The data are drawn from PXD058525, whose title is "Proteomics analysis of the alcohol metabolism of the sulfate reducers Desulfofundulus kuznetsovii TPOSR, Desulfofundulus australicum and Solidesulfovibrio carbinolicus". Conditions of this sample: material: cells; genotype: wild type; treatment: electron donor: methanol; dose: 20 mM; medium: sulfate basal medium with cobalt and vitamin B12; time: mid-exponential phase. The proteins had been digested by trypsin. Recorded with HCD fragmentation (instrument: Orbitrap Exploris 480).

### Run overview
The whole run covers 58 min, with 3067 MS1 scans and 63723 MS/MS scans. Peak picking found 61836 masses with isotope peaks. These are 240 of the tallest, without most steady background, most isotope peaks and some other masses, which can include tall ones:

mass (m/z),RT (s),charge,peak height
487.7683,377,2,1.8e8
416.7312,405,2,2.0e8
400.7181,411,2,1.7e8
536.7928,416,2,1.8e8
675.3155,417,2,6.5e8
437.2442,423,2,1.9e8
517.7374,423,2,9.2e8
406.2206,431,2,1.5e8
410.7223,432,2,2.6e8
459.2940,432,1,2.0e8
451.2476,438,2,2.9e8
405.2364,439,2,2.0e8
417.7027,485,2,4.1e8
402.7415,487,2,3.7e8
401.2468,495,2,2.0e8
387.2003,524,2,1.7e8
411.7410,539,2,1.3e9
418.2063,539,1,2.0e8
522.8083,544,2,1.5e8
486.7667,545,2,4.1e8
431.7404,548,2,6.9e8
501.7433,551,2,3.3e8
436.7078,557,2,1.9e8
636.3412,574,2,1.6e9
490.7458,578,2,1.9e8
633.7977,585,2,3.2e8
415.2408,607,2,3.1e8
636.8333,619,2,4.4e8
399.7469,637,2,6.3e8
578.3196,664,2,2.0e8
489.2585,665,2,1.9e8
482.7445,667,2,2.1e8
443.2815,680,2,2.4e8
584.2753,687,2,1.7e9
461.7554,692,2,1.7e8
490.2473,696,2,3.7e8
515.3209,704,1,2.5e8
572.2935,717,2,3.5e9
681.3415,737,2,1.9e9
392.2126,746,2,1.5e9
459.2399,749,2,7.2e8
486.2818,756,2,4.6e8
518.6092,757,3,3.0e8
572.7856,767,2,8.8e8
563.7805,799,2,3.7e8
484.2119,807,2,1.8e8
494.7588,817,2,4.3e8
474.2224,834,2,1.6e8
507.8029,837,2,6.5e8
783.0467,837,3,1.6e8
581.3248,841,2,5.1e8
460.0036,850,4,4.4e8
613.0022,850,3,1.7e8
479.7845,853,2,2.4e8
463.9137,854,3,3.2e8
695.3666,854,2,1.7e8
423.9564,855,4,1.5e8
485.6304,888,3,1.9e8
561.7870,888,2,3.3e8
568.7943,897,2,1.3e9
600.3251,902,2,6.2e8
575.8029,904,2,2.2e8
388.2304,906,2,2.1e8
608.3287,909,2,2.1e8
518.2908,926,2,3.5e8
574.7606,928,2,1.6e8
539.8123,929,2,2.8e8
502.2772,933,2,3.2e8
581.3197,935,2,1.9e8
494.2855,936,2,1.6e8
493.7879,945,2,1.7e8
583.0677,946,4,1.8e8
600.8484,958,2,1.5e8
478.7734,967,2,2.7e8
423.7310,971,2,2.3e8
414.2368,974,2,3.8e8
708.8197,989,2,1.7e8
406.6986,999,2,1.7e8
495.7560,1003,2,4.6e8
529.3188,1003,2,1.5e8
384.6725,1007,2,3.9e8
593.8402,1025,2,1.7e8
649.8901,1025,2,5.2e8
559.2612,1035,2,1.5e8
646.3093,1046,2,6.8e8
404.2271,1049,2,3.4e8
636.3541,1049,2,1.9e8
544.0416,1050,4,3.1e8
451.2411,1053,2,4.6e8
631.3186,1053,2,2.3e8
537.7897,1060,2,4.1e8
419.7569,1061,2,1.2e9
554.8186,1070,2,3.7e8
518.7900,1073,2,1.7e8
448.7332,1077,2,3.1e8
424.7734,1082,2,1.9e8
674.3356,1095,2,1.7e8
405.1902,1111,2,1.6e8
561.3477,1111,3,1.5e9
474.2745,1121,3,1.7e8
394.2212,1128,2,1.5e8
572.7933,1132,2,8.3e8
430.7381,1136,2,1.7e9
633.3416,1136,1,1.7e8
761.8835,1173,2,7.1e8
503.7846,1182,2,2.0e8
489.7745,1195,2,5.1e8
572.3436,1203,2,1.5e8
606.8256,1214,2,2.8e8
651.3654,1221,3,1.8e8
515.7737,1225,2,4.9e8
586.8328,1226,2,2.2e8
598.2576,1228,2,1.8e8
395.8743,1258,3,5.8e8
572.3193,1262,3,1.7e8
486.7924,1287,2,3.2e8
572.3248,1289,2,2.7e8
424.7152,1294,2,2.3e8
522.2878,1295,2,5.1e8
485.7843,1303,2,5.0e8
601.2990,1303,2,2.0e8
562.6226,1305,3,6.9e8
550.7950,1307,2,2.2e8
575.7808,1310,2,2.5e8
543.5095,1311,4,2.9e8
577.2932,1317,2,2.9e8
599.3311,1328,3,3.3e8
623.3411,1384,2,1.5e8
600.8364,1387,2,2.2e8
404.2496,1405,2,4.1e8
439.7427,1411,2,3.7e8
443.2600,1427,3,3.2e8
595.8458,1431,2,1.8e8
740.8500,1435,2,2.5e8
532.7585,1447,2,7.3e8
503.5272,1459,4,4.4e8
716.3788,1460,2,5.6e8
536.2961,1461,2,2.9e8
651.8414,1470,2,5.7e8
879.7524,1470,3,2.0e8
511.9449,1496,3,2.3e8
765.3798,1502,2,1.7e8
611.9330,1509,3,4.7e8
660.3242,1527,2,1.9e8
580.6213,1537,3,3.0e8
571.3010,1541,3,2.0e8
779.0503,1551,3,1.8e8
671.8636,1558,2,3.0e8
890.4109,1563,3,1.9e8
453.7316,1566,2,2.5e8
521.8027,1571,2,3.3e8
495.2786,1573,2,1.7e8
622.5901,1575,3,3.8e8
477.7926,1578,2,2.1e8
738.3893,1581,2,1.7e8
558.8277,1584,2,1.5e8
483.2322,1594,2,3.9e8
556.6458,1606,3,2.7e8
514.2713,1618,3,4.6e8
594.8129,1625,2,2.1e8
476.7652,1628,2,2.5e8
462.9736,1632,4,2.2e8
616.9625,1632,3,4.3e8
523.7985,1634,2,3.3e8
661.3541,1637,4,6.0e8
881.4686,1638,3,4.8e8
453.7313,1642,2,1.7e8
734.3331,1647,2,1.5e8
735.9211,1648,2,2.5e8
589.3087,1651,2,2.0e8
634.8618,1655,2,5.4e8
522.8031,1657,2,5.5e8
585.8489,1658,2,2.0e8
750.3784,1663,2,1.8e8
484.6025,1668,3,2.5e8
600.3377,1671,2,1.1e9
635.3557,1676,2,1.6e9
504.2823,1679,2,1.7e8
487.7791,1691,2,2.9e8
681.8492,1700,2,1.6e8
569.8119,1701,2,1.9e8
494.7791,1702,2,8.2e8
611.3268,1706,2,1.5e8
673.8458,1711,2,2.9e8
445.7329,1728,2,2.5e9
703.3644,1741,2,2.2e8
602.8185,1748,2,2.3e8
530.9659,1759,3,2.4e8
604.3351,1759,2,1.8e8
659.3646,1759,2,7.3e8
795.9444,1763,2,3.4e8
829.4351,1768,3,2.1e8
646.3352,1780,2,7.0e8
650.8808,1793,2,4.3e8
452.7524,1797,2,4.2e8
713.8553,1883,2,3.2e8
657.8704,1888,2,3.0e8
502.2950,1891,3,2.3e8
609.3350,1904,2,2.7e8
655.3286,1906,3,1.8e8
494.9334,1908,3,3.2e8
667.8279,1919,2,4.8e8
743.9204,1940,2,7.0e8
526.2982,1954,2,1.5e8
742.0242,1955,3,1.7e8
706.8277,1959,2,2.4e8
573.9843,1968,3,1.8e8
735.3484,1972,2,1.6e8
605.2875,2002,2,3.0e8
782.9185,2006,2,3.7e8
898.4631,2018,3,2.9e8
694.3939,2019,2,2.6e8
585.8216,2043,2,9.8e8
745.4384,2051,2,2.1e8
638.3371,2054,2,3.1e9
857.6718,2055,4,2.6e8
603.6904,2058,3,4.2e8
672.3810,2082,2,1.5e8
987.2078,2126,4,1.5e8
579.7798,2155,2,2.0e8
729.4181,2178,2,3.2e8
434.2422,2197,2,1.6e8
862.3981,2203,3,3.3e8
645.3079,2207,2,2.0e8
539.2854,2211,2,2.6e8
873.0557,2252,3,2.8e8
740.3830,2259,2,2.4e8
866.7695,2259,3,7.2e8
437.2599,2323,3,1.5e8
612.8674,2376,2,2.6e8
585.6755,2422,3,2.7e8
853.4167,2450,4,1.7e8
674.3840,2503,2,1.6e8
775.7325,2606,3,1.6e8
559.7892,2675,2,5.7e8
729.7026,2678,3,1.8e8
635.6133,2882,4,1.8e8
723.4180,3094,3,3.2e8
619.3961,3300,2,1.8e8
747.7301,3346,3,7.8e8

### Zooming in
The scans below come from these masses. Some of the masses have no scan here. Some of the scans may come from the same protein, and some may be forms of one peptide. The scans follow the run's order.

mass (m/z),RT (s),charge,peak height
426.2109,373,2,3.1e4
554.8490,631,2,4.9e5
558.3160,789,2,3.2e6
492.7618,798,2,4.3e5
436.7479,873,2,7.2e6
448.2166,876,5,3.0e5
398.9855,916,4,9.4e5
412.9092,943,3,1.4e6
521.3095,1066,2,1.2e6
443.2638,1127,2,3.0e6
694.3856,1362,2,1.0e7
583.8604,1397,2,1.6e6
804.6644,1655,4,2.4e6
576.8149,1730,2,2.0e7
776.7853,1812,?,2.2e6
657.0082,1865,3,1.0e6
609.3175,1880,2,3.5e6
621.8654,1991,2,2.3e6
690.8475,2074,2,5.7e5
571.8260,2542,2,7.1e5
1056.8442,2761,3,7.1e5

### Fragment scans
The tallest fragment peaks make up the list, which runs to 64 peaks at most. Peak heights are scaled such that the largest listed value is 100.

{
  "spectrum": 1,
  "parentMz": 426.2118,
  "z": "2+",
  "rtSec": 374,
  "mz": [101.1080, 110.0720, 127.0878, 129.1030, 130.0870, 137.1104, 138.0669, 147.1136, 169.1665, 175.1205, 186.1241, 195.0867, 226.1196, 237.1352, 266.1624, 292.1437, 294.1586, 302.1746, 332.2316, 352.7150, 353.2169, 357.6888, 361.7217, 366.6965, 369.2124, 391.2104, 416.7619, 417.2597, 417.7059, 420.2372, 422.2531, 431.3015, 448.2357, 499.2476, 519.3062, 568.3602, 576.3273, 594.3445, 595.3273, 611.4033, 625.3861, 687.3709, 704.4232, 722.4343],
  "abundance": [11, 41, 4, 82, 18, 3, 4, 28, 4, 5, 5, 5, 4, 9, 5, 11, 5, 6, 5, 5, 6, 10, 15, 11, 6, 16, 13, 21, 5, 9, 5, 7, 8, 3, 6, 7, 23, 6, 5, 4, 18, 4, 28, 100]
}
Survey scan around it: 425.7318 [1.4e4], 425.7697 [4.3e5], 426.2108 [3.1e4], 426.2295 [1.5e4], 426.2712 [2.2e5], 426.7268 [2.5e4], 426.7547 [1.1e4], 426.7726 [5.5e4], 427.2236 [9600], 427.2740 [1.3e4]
Assignments: no assignments
Candidate sequences: no reliable match

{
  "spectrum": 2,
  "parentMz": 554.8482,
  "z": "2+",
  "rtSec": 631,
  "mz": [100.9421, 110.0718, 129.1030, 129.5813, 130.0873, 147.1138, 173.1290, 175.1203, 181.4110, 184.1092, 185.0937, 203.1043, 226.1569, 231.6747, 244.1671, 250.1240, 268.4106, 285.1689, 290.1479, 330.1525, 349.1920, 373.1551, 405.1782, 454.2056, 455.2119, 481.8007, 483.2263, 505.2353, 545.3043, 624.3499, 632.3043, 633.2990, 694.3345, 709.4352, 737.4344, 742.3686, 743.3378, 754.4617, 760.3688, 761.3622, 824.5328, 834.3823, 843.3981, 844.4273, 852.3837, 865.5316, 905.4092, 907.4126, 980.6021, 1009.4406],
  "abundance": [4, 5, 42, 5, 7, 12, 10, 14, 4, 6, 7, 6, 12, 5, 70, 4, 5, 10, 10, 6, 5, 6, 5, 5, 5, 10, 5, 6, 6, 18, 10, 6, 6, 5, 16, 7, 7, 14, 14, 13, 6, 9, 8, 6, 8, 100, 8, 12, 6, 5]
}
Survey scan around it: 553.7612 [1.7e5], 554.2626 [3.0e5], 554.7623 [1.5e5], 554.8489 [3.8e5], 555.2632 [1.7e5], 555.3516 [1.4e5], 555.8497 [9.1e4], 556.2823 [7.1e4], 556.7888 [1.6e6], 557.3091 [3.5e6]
Assignments:
147.1138  y1 +K
244.1671  y2 +P
824.5328  y7
285.1689  b3 +AGR
624.3499  b6 +PIE
737.4344  b7 +L
865.5316  b8 +K
481.8007  b9++ +P
129.1030  y1-H2O
130.0873  y1-NH3
226.1569  y2-H2O
709.4352  a7
Candidate sequences:
#1 AGRPIELKPK [0.99]

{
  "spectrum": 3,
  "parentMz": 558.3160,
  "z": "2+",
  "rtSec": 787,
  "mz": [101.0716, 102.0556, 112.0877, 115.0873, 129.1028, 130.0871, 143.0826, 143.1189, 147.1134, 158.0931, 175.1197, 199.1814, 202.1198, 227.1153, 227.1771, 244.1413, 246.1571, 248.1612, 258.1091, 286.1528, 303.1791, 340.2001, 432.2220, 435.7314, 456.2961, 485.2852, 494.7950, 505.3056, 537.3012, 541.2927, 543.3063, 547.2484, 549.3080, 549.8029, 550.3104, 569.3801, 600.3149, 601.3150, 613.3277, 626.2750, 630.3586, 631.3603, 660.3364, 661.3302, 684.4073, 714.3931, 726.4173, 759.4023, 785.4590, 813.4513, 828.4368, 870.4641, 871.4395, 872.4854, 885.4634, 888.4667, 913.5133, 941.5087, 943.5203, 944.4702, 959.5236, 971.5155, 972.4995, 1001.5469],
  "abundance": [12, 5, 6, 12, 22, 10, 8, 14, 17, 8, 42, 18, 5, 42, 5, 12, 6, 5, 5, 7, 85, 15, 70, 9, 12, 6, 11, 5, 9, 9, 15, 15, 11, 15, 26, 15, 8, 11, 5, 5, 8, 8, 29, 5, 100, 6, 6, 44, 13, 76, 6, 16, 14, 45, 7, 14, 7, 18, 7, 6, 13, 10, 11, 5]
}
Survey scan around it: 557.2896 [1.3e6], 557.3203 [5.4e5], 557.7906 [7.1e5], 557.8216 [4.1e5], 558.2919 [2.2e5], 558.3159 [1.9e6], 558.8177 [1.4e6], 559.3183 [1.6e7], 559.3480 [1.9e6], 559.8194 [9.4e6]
Assignments:
175.1197  y1 +R
303.1791  y2 +Q
432.2220  y3 +E
547.2484  y4 +D
660.3364  y5 +I
759.4023  y6 +V
872.4854  y7 +I
244.1413  b2 +SR
456.2961  b4 +IV
569.3801  b5 +I
684.4073  b6 +D
813.4513  b7 +E
941.5087  b8 +Q
158.0931  y1-NH3
286.1528  y2-NH3
227.1153  b2-NH3
340.2001  b3-NH3
785.4590  a7
913.5133  a8
549.3080  prec-H2O++
549.8029  prec-NH3++
258.1091  internal EQ
101.0716  immonium Q
102.0556  immonium E
112.0877  immonium R-NH3
Candidate sequences:
#1 SRIVIDEQR [0.99]

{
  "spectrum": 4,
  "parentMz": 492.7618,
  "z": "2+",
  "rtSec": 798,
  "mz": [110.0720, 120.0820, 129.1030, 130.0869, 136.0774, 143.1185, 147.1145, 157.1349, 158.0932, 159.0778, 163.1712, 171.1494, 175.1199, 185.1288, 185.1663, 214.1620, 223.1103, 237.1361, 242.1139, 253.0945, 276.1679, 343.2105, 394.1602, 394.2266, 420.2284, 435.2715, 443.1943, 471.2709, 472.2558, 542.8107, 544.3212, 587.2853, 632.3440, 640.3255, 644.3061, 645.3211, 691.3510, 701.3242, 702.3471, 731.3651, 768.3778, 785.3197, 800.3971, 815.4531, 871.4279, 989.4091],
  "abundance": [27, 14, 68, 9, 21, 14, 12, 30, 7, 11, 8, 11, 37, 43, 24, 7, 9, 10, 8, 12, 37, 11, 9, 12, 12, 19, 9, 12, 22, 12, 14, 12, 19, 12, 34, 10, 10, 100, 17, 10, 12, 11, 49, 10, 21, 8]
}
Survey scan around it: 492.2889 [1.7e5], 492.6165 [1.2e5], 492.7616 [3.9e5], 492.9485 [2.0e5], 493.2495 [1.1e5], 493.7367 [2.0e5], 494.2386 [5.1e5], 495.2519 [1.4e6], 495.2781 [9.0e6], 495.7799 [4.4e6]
Assignments:
175.1199  y1 +R
343.2105  y3 +PA
472.2558  y4 +E
587.2853  y5 +D
644.3061  y6 +G
701.3242  y7 +G
800.3971  y8 +V
871.4279  y9 +A
185.1288  b2 +LA
158.0932  y1-NH3
157.1349  a2
Candidate sequences:
#1 LAVGGDEPAR [0.99]

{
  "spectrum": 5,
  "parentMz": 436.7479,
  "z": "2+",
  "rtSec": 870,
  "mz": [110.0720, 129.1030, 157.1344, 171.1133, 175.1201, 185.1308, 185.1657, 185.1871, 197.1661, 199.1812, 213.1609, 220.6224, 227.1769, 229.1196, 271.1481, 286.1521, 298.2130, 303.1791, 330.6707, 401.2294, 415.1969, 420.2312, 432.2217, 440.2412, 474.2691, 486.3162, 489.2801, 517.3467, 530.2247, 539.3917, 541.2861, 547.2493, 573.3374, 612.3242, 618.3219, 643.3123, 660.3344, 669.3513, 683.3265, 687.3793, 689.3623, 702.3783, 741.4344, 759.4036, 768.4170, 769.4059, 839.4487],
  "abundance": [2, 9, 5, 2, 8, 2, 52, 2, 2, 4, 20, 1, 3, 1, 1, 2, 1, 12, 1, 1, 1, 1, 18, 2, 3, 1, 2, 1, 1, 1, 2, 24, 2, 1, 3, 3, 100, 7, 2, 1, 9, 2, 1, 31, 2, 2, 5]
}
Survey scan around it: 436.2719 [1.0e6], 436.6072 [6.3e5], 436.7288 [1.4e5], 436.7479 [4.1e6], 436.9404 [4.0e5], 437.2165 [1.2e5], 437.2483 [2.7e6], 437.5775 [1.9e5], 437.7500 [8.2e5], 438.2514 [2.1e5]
Compared with scan 3, this peptide measures about 243.14 Da lighter. The peaks in common include scan 3's y1, y2, y3, y4, y5 and y6. Moved by the same mass: scan 3's b4 to 213.1609 (b2 here).
Assignments:
175.1201  y1 +R
303.1791  y2 +Q
432.2217  y3 +E
547.2493  y4 +D
660.3344  y5 +I
330.6707  y5++
759.4036  y6 +V
213.1609  b2 +IV
286.1521  y2-NH3
415.1969  y3-NH3
530.2247  y4-NH3
643.3123  y5-NH3
185.1657  a2
229.1196  internal ID
Candidate sequences:
#1 IVIDEQR [0.99]

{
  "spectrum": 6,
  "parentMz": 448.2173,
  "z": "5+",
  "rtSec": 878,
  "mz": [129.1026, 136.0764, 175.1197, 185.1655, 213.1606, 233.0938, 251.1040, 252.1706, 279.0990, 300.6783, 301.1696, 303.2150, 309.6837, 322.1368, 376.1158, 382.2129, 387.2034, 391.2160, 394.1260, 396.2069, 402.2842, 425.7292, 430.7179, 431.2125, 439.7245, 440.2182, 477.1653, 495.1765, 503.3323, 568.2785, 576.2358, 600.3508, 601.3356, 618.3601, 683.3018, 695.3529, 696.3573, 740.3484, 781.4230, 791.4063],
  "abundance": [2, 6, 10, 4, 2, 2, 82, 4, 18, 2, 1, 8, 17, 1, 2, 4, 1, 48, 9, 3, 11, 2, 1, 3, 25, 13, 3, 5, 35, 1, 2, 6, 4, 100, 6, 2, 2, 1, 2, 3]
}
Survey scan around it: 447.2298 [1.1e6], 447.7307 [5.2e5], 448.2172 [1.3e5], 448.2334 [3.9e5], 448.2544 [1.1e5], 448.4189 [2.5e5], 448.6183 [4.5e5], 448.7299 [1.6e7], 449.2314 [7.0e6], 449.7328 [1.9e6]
Assignments: no assignments
Candidate sequences: no peptide assigned

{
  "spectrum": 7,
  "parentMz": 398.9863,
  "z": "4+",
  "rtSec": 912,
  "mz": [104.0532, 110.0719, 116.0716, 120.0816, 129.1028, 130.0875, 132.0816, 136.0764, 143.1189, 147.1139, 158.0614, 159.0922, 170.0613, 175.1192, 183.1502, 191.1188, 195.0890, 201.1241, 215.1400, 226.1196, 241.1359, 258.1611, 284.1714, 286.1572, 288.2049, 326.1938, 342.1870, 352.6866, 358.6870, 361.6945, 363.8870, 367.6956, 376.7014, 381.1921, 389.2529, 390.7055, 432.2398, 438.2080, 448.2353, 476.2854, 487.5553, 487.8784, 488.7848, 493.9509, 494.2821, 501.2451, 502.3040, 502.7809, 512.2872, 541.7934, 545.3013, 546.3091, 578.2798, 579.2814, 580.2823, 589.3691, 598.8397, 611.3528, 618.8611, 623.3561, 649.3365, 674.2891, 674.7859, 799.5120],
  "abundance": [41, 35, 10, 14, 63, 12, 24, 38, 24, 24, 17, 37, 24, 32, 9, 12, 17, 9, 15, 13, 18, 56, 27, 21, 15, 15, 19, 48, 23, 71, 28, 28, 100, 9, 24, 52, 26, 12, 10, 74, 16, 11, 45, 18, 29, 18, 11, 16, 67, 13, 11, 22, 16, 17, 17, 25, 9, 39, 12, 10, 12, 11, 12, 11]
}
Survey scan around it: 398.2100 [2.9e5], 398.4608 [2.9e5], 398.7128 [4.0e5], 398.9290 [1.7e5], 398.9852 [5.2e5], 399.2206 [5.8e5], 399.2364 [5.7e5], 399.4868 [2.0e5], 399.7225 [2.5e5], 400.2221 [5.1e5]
Assignments:
175.1192  y1 +R
288.2049  y2 +I
389.2529  y3 +T
476.2854  y4 +S
589.3691  y5 +L
799.5120  y7 +PL
618.8611  y11++
493.9509  y13+++ +DK
502.7809  b9++
201.1241  a2
110.0719  immonium H
494.2821  y13+++ isotope
Candidate sequences:
#1 IDKGHDKPLLSTIR [0.99]

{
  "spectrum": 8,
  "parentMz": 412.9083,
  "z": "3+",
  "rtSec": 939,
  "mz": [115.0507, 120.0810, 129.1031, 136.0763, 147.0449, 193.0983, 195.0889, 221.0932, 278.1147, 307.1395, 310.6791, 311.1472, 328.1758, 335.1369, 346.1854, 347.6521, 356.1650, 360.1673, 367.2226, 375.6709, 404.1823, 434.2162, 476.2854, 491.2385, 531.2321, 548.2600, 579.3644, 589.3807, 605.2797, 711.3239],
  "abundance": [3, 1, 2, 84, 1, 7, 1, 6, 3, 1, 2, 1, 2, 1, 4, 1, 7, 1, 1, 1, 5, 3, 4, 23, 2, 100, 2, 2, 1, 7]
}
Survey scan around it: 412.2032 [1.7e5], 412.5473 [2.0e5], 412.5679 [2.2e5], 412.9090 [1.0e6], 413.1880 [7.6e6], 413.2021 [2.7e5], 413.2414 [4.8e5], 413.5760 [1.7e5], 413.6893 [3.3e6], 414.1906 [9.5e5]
Assignments:
476.2854  y4
195.0889  b2 +GH
Candidate sequences:
#1 GHDKPLLSTIR [0.60]
#2 anything else [0.40]

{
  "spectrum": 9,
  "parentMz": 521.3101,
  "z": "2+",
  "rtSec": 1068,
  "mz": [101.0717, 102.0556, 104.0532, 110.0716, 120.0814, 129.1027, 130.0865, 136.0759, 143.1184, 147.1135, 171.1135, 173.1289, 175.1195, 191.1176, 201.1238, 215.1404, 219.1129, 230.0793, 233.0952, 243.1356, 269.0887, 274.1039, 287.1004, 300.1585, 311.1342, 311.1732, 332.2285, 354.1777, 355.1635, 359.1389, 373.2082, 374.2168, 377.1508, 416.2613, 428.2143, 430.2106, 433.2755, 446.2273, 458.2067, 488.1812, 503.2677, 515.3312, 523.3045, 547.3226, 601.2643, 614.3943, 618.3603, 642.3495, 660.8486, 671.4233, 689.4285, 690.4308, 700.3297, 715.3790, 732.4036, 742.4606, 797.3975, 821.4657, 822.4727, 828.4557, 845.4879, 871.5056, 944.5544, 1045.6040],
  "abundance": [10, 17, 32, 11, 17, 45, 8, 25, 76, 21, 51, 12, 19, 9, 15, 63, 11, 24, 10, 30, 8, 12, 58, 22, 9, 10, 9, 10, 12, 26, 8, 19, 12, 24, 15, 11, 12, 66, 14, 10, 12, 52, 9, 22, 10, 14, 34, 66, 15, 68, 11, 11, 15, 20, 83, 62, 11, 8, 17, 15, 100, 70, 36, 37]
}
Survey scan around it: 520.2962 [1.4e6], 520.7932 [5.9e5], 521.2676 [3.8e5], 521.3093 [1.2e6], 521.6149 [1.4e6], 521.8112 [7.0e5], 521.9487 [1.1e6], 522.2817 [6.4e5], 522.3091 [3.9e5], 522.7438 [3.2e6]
Assignments:
175.1195  y1 +R
416.2613  y4 +AVA
515.3312  y5 +V
614.3943  y6 +V
671.4233  y7 +G
742.4606  y8 +A
871.5056  y9 +E
171.1135  b2 +AV
300.1585  b3 +E
428.2143  b5 +AG
143.1184  a2
102.0556  immonium E
Candidate sequences:
#1 AVEAGVVAVAR [0.99]
Probable second peptide in the scan: IESGMTVLNANTGKK, charge 3, m/z 521.61; its peaks: y1 147.1135, b2 243.1356, y3 332.2285, y4 433.2755, y5 547.3226, y6 618.3603, y7 732.4036, y8 845.4879, y9 944.5544, y10 1045.6040

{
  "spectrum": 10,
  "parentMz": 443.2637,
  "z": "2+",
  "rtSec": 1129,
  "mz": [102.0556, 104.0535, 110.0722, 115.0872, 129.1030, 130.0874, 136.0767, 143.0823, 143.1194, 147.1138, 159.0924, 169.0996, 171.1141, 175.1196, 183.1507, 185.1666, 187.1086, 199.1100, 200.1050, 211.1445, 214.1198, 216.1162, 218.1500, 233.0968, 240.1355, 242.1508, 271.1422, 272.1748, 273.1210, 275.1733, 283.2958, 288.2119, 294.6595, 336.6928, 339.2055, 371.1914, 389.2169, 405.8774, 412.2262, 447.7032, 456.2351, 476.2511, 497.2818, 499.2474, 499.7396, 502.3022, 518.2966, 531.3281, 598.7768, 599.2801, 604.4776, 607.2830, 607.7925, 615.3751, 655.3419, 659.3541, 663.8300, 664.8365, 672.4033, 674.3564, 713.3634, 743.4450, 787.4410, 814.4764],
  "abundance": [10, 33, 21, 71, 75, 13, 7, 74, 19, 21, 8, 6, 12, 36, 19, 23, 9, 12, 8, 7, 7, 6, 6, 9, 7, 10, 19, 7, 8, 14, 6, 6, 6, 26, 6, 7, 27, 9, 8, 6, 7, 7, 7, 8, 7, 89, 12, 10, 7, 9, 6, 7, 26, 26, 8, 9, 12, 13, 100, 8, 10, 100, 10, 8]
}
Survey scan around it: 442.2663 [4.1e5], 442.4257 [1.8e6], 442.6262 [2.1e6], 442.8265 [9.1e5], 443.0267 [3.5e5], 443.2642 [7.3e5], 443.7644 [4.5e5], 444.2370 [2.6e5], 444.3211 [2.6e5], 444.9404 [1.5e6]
Assignments:
175.1196  y1 +R
389.2169  y3 +VD
502.3022  y4 +L
672.4033  y6 +GI
743.4450  y7 +A
814.4764  y8 +A
143.0823  b2 +AA
214.1198  b3 +A
271.1422  b4 +G
273.1210  y2-NH3
115.0872  a2
143.1194  internal GI-CO
171.1141  internal GI
200.1050  internal AAG
242.1508  internal AGI
Candidate sequences:
#1 AAAGILVDR [0.99]

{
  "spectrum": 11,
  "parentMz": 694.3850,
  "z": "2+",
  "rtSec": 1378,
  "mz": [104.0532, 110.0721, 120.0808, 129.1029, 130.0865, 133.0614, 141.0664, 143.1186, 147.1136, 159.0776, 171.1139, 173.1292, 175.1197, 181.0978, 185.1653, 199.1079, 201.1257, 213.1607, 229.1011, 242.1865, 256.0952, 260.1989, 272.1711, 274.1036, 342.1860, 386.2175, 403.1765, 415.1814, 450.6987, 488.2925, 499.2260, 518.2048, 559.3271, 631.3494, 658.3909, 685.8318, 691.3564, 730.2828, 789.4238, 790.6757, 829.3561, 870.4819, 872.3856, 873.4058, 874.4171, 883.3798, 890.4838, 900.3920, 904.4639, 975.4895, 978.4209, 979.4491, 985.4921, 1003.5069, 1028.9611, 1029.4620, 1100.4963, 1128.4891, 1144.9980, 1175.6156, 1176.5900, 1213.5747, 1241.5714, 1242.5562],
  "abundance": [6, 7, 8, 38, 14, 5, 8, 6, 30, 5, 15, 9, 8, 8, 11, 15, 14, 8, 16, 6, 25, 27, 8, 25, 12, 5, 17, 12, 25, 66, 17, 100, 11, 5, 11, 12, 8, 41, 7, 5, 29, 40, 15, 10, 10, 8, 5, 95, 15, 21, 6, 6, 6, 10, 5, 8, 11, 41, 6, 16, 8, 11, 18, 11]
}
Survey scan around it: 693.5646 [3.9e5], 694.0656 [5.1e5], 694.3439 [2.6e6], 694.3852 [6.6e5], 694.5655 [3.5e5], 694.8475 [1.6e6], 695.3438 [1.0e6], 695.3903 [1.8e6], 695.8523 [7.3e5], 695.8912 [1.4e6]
Assignments:
175.1197  y1 +R
631.3494  y6
789.4238  y8 +GT
975.4895  y10 +AD
1175.6156  y12 +SL
213.1607  b2 +LV
185.1653  a2
Candidate sequences:
#1 LVSLADGTVTAQGR [0.90]
Probable second peptide in the scan: RMDDPDVAPMLK, charge 2, m/z 694.34; its peaks: y1 147.1136, y2 260.1989, b3 403.1765, y4 488.2925, b4 518.2048, y5 559.3271, b6 730.2828, b7 829.3561, y8 870.4819, b8 900.3920, b10 1128.4891, b11 1241.5714

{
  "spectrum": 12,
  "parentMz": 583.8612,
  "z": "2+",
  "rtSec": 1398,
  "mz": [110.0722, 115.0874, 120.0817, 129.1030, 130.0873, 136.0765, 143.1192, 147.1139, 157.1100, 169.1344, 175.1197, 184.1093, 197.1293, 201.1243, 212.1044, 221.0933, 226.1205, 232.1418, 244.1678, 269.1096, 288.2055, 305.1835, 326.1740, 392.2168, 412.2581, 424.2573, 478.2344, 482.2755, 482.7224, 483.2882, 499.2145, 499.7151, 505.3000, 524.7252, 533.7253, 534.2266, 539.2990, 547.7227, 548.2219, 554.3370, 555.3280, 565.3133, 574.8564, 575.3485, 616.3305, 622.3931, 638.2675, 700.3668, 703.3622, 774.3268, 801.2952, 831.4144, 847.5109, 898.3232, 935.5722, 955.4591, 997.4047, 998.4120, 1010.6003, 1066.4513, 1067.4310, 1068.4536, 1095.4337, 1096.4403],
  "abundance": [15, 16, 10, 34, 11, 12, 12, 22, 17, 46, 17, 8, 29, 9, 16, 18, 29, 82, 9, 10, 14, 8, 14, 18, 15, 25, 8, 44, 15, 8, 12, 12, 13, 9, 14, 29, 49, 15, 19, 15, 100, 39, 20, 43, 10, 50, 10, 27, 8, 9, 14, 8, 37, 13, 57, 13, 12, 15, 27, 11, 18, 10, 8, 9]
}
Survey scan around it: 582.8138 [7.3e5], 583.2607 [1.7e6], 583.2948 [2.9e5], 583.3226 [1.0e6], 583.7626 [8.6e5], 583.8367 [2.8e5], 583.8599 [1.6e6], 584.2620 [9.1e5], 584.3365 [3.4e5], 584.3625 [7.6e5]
Assignments:
175.1197  y1 +R
232.1418  y2 +G
1010.6003  y10
935.5722  b9
157.1100  y1-H2O
574.8564  prec-H2O++
575.3485  prec-NH3++
Candidate sequences:
#1 RPALIVLGDGR [0.55]
#2 anything else [0.45]

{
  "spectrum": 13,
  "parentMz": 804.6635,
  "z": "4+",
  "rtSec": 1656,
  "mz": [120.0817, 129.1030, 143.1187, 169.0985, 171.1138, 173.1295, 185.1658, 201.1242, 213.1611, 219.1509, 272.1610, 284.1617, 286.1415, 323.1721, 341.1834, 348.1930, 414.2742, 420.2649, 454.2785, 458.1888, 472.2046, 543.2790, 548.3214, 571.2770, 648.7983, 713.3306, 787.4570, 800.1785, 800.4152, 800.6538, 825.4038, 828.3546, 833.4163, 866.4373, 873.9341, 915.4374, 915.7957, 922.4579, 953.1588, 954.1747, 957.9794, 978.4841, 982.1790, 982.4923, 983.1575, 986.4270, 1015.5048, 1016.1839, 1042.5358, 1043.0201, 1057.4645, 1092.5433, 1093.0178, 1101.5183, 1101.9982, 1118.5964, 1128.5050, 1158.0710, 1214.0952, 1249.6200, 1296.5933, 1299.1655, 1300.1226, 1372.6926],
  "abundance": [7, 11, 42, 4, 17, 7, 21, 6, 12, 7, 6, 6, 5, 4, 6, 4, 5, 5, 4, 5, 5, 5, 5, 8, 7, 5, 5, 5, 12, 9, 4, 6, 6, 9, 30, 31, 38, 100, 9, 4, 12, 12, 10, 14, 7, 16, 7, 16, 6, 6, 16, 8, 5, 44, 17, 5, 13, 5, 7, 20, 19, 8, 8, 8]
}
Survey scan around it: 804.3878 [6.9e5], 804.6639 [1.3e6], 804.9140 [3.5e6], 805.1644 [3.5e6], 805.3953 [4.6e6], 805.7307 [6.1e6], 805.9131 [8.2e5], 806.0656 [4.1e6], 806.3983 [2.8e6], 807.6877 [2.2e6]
Assignments: no assignments
Candidate sequences: no reliable match
Several fragments fit a peptide of similar m/z: VLGDDAPPPKQPAAAASDEDFFR, charge 3, m/z 805.40; its peaks: b2 213.1611, y5 713.3306, y6 828.3546, y8 986.4270, y9 1057.4645, y12 1296.5933

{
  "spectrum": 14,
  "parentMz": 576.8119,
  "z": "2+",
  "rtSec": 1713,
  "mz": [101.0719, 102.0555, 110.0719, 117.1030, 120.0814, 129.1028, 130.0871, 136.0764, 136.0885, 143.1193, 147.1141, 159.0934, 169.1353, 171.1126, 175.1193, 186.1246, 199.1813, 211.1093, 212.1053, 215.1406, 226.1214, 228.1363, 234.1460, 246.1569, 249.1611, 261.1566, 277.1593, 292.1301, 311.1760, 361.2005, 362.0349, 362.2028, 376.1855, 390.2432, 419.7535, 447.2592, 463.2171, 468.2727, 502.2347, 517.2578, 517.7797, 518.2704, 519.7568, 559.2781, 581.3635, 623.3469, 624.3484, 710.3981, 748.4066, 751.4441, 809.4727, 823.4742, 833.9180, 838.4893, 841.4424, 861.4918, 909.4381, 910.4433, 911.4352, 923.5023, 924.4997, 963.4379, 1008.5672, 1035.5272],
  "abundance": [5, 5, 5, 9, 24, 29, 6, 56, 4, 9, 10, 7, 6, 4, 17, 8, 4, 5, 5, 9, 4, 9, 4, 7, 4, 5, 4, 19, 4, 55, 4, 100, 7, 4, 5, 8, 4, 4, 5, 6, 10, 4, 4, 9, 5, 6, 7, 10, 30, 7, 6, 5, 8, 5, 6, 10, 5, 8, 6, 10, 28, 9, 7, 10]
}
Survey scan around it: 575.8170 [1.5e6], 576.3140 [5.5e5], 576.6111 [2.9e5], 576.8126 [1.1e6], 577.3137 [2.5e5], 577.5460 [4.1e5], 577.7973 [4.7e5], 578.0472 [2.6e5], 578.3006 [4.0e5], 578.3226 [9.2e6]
Assignments:
147.1141  y1 +K
447.2592  y5
748.4066  y8 +GMI
861.4918  y9 +I
292.1301  b3 +AGY
129.1028  y1-H2O
130.0871  y1-NH3
186.1246  y2-H2O
101.0719  a2
136.0764  immonium Y
Candidate sequences:
#1 AGYIGMIGSVGK [0.90]

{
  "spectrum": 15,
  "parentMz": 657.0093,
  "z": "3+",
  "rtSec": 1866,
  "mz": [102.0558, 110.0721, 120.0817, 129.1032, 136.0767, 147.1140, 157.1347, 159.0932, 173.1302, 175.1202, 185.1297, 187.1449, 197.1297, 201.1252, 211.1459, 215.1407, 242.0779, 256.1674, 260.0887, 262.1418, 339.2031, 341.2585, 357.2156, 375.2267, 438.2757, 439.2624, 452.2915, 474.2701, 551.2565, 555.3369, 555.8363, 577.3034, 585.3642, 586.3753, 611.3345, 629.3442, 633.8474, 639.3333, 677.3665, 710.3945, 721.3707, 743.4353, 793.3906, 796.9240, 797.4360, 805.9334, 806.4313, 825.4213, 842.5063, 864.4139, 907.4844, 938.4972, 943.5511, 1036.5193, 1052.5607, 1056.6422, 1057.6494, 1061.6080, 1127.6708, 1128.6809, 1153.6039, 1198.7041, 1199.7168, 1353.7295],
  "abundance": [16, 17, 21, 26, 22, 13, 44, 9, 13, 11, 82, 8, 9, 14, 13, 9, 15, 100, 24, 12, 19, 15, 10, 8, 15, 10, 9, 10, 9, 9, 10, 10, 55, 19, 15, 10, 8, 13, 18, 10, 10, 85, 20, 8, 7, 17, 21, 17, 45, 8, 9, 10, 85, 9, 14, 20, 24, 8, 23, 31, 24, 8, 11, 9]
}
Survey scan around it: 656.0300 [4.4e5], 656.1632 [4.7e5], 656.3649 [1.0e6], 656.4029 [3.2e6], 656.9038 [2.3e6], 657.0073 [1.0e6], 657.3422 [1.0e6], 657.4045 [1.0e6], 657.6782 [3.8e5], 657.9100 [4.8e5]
Assignments:
175.1202  y1 +R
474.2701  y4 +DIA
611.3345  y5 +H
710.3945  y6 +V
825.4213  y7 +D
938.4972  y8 +L
1052.5607  y9 +N
1153.6039  y10 +T
577.3034  y10++
633.8474  y11++ +L
1353.7295  y12 +S
677.3665  y12++
805.9334  y15++ +GTV
260.0887  b3 +DGS
796.9240  y15-H2O++
797.4360  y15-NH3++
242.0779  b3-H2O
110.0721  immonium H
806.4313  y15++ isotope
Candidate sequences:
#1 DGSVGTVSLTNLDVHDIAR [0.99]
Probable second peptide in the scan: IAALTVSAPLIDK, charge 2, m/z 656.40; its peaks: y1 147.1140, b2 185.1297, b3 256.1674, y2 262.1418, y3 375.2267, y5 585.3642, y7 743.4353, y8 842.5063, y9 943.5511, y10 1056.6422, y11 1127.6708, y12 1198.7041

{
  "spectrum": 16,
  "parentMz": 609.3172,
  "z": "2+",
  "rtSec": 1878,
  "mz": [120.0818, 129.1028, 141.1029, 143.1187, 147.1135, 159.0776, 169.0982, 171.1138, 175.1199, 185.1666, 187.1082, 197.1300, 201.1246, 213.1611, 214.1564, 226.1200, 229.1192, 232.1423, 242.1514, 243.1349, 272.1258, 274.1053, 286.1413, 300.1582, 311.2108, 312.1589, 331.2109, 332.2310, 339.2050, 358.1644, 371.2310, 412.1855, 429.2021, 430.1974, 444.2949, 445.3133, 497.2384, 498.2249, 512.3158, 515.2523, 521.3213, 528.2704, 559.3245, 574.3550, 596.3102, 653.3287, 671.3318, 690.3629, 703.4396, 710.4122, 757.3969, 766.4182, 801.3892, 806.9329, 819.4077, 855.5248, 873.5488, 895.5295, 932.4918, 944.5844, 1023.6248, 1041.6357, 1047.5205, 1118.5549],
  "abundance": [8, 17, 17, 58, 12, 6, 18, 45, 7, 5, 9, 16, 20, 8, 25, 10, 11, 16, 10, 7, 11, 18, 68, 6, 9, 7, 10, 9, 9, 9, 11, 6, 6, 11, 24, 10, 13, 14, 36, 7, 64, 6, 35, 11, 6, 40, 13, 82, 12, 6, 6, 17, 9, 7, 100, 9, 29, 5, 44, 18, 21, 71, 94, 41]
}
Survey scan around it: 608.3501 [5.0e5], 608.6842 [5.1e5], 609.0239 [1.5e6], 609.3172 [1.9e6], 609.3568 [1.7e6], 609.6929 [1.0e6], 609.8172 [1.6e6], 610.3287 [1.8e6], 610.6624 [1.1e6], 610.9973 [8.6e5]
Assignments:
175.1199  y1 +R
232.1423  y2 +G
331.2109  y3 +V
444.2949  y4 +L
559.3245  y5 +D
690.3629  y6 +M
819.4077  y7 +E
932.4918  y8 +L
1047.5205  y9 +D
1118.5549  y10 +A
171.1138  b2 +VA
286.1413  b3 +D
528.2704  b5 +LE
801.3892  y7-H2O
143.1187  a2
185.1666  internal LV-CO
201.1246  internal DL-CO
213.1611  internal LV
229.1192  internal DL
243.1349  internal LE
300.1582  internal ADL
358.1644  internal DLE
429.2021  internal ADLE
Candidate sequences:
#1 VADLEMDLVGR [0.99]

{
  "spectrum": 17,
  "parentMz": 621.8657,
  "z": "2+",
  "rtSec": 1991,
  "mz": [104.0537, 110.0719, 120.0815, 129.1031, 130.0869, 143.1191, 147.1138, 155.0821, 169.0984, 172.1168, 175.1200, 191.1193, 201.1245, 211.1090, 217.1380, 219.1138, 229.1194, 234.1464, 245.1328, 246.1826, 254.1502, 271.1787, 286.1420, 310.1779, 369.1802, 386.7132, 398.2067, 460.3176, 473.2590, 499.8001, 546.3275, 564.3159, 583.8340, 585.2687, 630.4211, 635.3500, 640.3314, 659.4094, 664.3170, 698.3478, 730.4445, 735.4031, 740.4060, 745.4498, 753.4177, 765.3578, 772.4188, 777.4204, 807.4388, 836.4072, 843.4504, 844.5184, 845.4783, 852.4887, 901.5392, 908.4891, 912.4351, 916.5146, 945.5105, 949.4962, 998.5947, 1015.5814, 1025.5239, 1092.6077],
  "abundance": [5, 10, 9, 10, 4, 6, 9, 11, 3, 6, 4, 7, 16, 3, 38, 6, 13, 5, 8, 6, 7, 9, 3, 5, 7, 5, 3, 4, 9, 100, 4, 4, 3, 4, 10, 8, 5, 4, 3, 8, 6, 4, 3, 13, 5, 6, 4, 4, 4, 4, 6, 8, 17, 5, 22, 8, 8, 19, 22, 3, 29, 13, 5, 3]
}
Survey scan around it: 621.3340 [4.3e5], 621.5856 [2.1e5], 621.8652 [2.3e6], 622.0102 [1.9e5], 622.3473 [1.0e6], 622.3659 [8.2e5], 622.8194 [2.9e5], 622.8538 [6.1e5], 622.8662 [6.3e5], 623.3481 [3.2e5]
Assignments:
147.1138  y1 +K
246.1826  y2 +V
460.3176  y4 +TI
630.4211  y6 +GL
745.4498  y7 +D
844.5184  y8 +V
901.5392  y9 +G
998.5947  y10 +P
499.8001  y10++
245.1328  b2 +ML
129.1031  y1-H2O
130.0869  y1-NH3
217.1380  a2
155.0821  internal PG
254.1502  internal PGV
286.1420  internal DGL
369.1802  internal PGVD
104.0537  immonium M
Candidate sequences:
#1 MLPGVDGLTIVK [0.99]
Probable second peptide in the scan: SRPEDIPLLAHAFIER, charge 3, m/z 622.01; its peaks: y1 175.1200, y4 564.3159, b5 585.2687, y5 635.3500, b6 698.3478, y6 772.4188, y7 843.4504, b8 908.4891, b10 1092.6077

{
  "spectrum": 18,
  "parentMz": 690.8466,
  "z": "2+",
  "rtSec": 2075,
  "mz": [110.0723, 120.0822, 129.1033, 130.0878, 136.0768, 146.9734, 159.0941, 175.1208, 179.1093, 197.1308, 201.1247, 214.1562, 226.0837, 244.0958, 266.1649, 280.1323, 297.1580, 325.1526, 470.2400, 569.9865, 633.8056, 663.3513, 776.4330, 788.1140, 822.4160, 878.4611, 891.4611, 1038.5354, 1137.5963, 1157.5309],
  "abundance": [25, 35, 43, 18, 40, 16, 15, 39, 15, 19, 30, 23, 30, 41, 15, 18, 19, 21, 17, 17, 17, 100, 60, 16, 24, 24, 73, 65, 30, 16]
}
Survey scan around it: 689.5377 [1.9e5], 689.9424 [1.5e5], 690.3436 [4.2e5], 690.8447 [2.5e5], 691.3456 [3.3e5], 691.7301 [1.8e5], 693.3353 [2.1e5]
Assignments:
175.1208  y1 +R
663.3513  y5
776.4330  y6 +L
891.4611  y7 +D
1038.5354  y8 +F
1137.5963  y9 +V
244.0958  b2 +EN
226.0837  b2-H2O
325.1526  b3-H2O
197.1308  internal PV
120.0822  immonium F
136.0768  immonium Y
Candidate sequences:
#1 ENVFDLPVYER [0.99]

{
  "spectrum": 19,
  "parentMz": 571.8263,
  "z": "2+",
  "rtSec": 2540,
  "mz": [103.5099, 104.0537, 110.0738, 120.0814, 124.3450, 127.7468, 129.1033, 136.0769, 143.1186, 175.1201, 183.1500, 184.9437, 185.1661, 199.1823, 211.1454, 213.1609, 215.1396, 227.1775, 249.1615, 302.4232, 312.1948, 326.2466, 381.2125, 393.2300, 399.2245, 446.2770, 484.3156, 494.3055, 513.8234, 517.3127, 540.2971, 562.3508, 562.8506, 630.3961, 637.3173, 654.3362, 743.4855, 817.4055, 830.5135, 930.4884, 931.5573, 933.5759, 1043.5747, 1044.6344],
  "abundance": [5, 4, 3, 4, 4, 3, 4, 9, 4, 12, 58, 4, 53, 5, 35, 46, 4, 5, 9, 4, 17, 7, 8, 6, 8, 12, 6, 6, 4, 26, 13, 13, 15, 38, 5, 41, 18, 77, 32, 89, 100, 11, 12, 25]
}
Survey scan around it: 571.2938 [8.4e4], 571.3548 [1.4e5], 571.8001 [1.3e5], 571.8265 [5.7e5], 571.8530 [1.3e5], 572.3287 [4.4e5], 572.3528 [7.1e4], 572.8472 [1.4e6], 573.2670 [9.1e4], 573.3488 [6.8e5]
Assignments:
175.1201  y1 +R
393.2300  y3 +FA
540.2971  y4 +F
654.3362  y5 +N
817.4055  y6 +Y
930.4884  y7 +L
1043.5747  y8 +L
213.1609  b2 +VL
326.2466  b3 +L
637.3173  y5-NH3
185.1661  a2
199.1823  internal LL-CO
227.1775  internal LL
120.0814  immonium F
136.0769  immonium Y
Candidate sequences:
#1 VLLYNFFAR [0.99]

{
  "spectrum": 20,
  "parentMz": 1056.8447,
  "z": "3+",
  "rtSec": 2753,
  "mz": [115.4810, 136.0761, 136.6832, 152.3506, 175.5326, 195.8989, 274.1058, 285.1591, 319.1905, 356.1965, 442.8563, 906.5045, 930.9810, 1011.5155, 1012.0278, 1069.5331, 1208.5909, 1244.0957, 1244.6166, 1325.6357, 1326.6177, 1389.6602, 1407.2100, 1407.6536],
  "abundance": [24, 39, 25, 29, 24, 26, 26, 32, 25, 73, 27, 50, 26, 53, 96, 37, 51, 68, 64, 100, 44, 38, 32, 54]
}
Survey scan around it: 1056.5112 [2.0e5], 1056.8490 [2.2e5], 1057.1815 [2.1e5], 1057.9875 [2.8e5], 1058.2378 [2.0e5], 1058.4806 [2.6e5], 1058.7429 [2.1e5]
Assignments: no assignments
Candidate sequences: unknown

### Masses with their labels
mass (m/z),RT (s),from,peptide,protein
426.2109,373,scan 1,unlabelled,-
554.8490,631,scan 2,AGRPIELKPK,DNA-binding response regulator (A0A4P6HMR2)
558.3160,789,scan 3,SRIVIDEQR,(Fe-S)-binding protein (A0A4P6HPV0)
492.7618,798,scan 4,LAVGGDEPAR,Uncharacterized protein (A0A4P6I4Z2)
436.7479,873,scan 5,IVIDEQR,(Fe-S)-binding protein (A0A4P6HPV0)
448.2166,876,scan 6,unlabelled,-
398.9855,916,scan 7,IDKGHDKPLLSTIR,DNA-binding response regulator (A0A4P6HMR2)
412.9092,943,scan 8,GHDKPLLSTIR (uncertain),"DNA-binding response regulator (A0A4P6HMR2), if the peptide is right"
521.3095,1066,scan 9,AVEAGVVAVAR,trmD
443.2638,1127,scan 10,AAAGILVDR,trmD
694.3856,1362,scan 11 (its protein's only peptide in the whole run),LVSLADGTVTAQGR,Ferredoxin (A0A4V0YQR4) (rests on one peptide)
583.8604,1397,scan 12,RPALIVLGDGR (uncertain),"Gamma-glutamylcyclotransferase family protein (A0A4P6HPB7), if the peptide is right"
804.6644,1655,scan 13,unlabelled,-
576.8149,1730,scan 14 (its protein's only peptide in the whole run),AGYIGMIGSVGK,XshC-Cox1-family protein (A0A4P6HQ69) (rests on one peptide)
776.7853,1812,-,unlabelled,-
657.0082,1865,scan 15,DGSVGTVSLTNLDVHDIAR,trmD
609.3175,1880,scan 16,VADLEMDLVGR,DNA-binding response regulator (A0A4P6HMR2)
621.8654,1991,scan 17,MLPGVDGLTIVK,DNA-binding response regulator (A0A4P6HMR2)
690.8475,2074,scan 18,ENVFDLPVYER,Uncharacterized protein (A0A4P6I4Z2)
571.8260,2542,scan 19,VLLYNFFAR,Gamma-glutamylcyclotransferase family protein (A0A4P6HPB7)
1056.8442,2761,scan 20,unlabelled,-

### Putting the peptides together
- Scans 2, 7, 16 and 17: 4 peptides of DNA-binding response regulator (C3Y92_03715, A0A4P6HMR2, Solidesulfovibrio carbinolicus). These scans cover residues 53-64, 130-140, 145-154 and 202-215 of its 225 residues. Scan 8 may belong here too.
- Scans 3 and 5: 2 peptides of (Fe-S)-binding protein (C3Y92_16760, A0A4P6HPV0, Solidesulfovibrio carbinolicus). These scans cover residues 2-10 of its 79 residues.
- Scans 4 and 18: 2 peptides of Uncharacterized protein (C3Y92_18335, A0A4P6I4Z2, Solidesulfovibrio carbinolicus). These scans cover residues 13-22 and 37-47 of its 472 residues.
- Scans 9, 10 and 15: 3 peptides of tRNA (guanine-N(1)-)-methyltransferase (trmD, A0A4P6HHH4, Solidesulfovibrio carbinolicus). These scans cover residues 25-35, 258-276 and 411-419 of its 425 residues.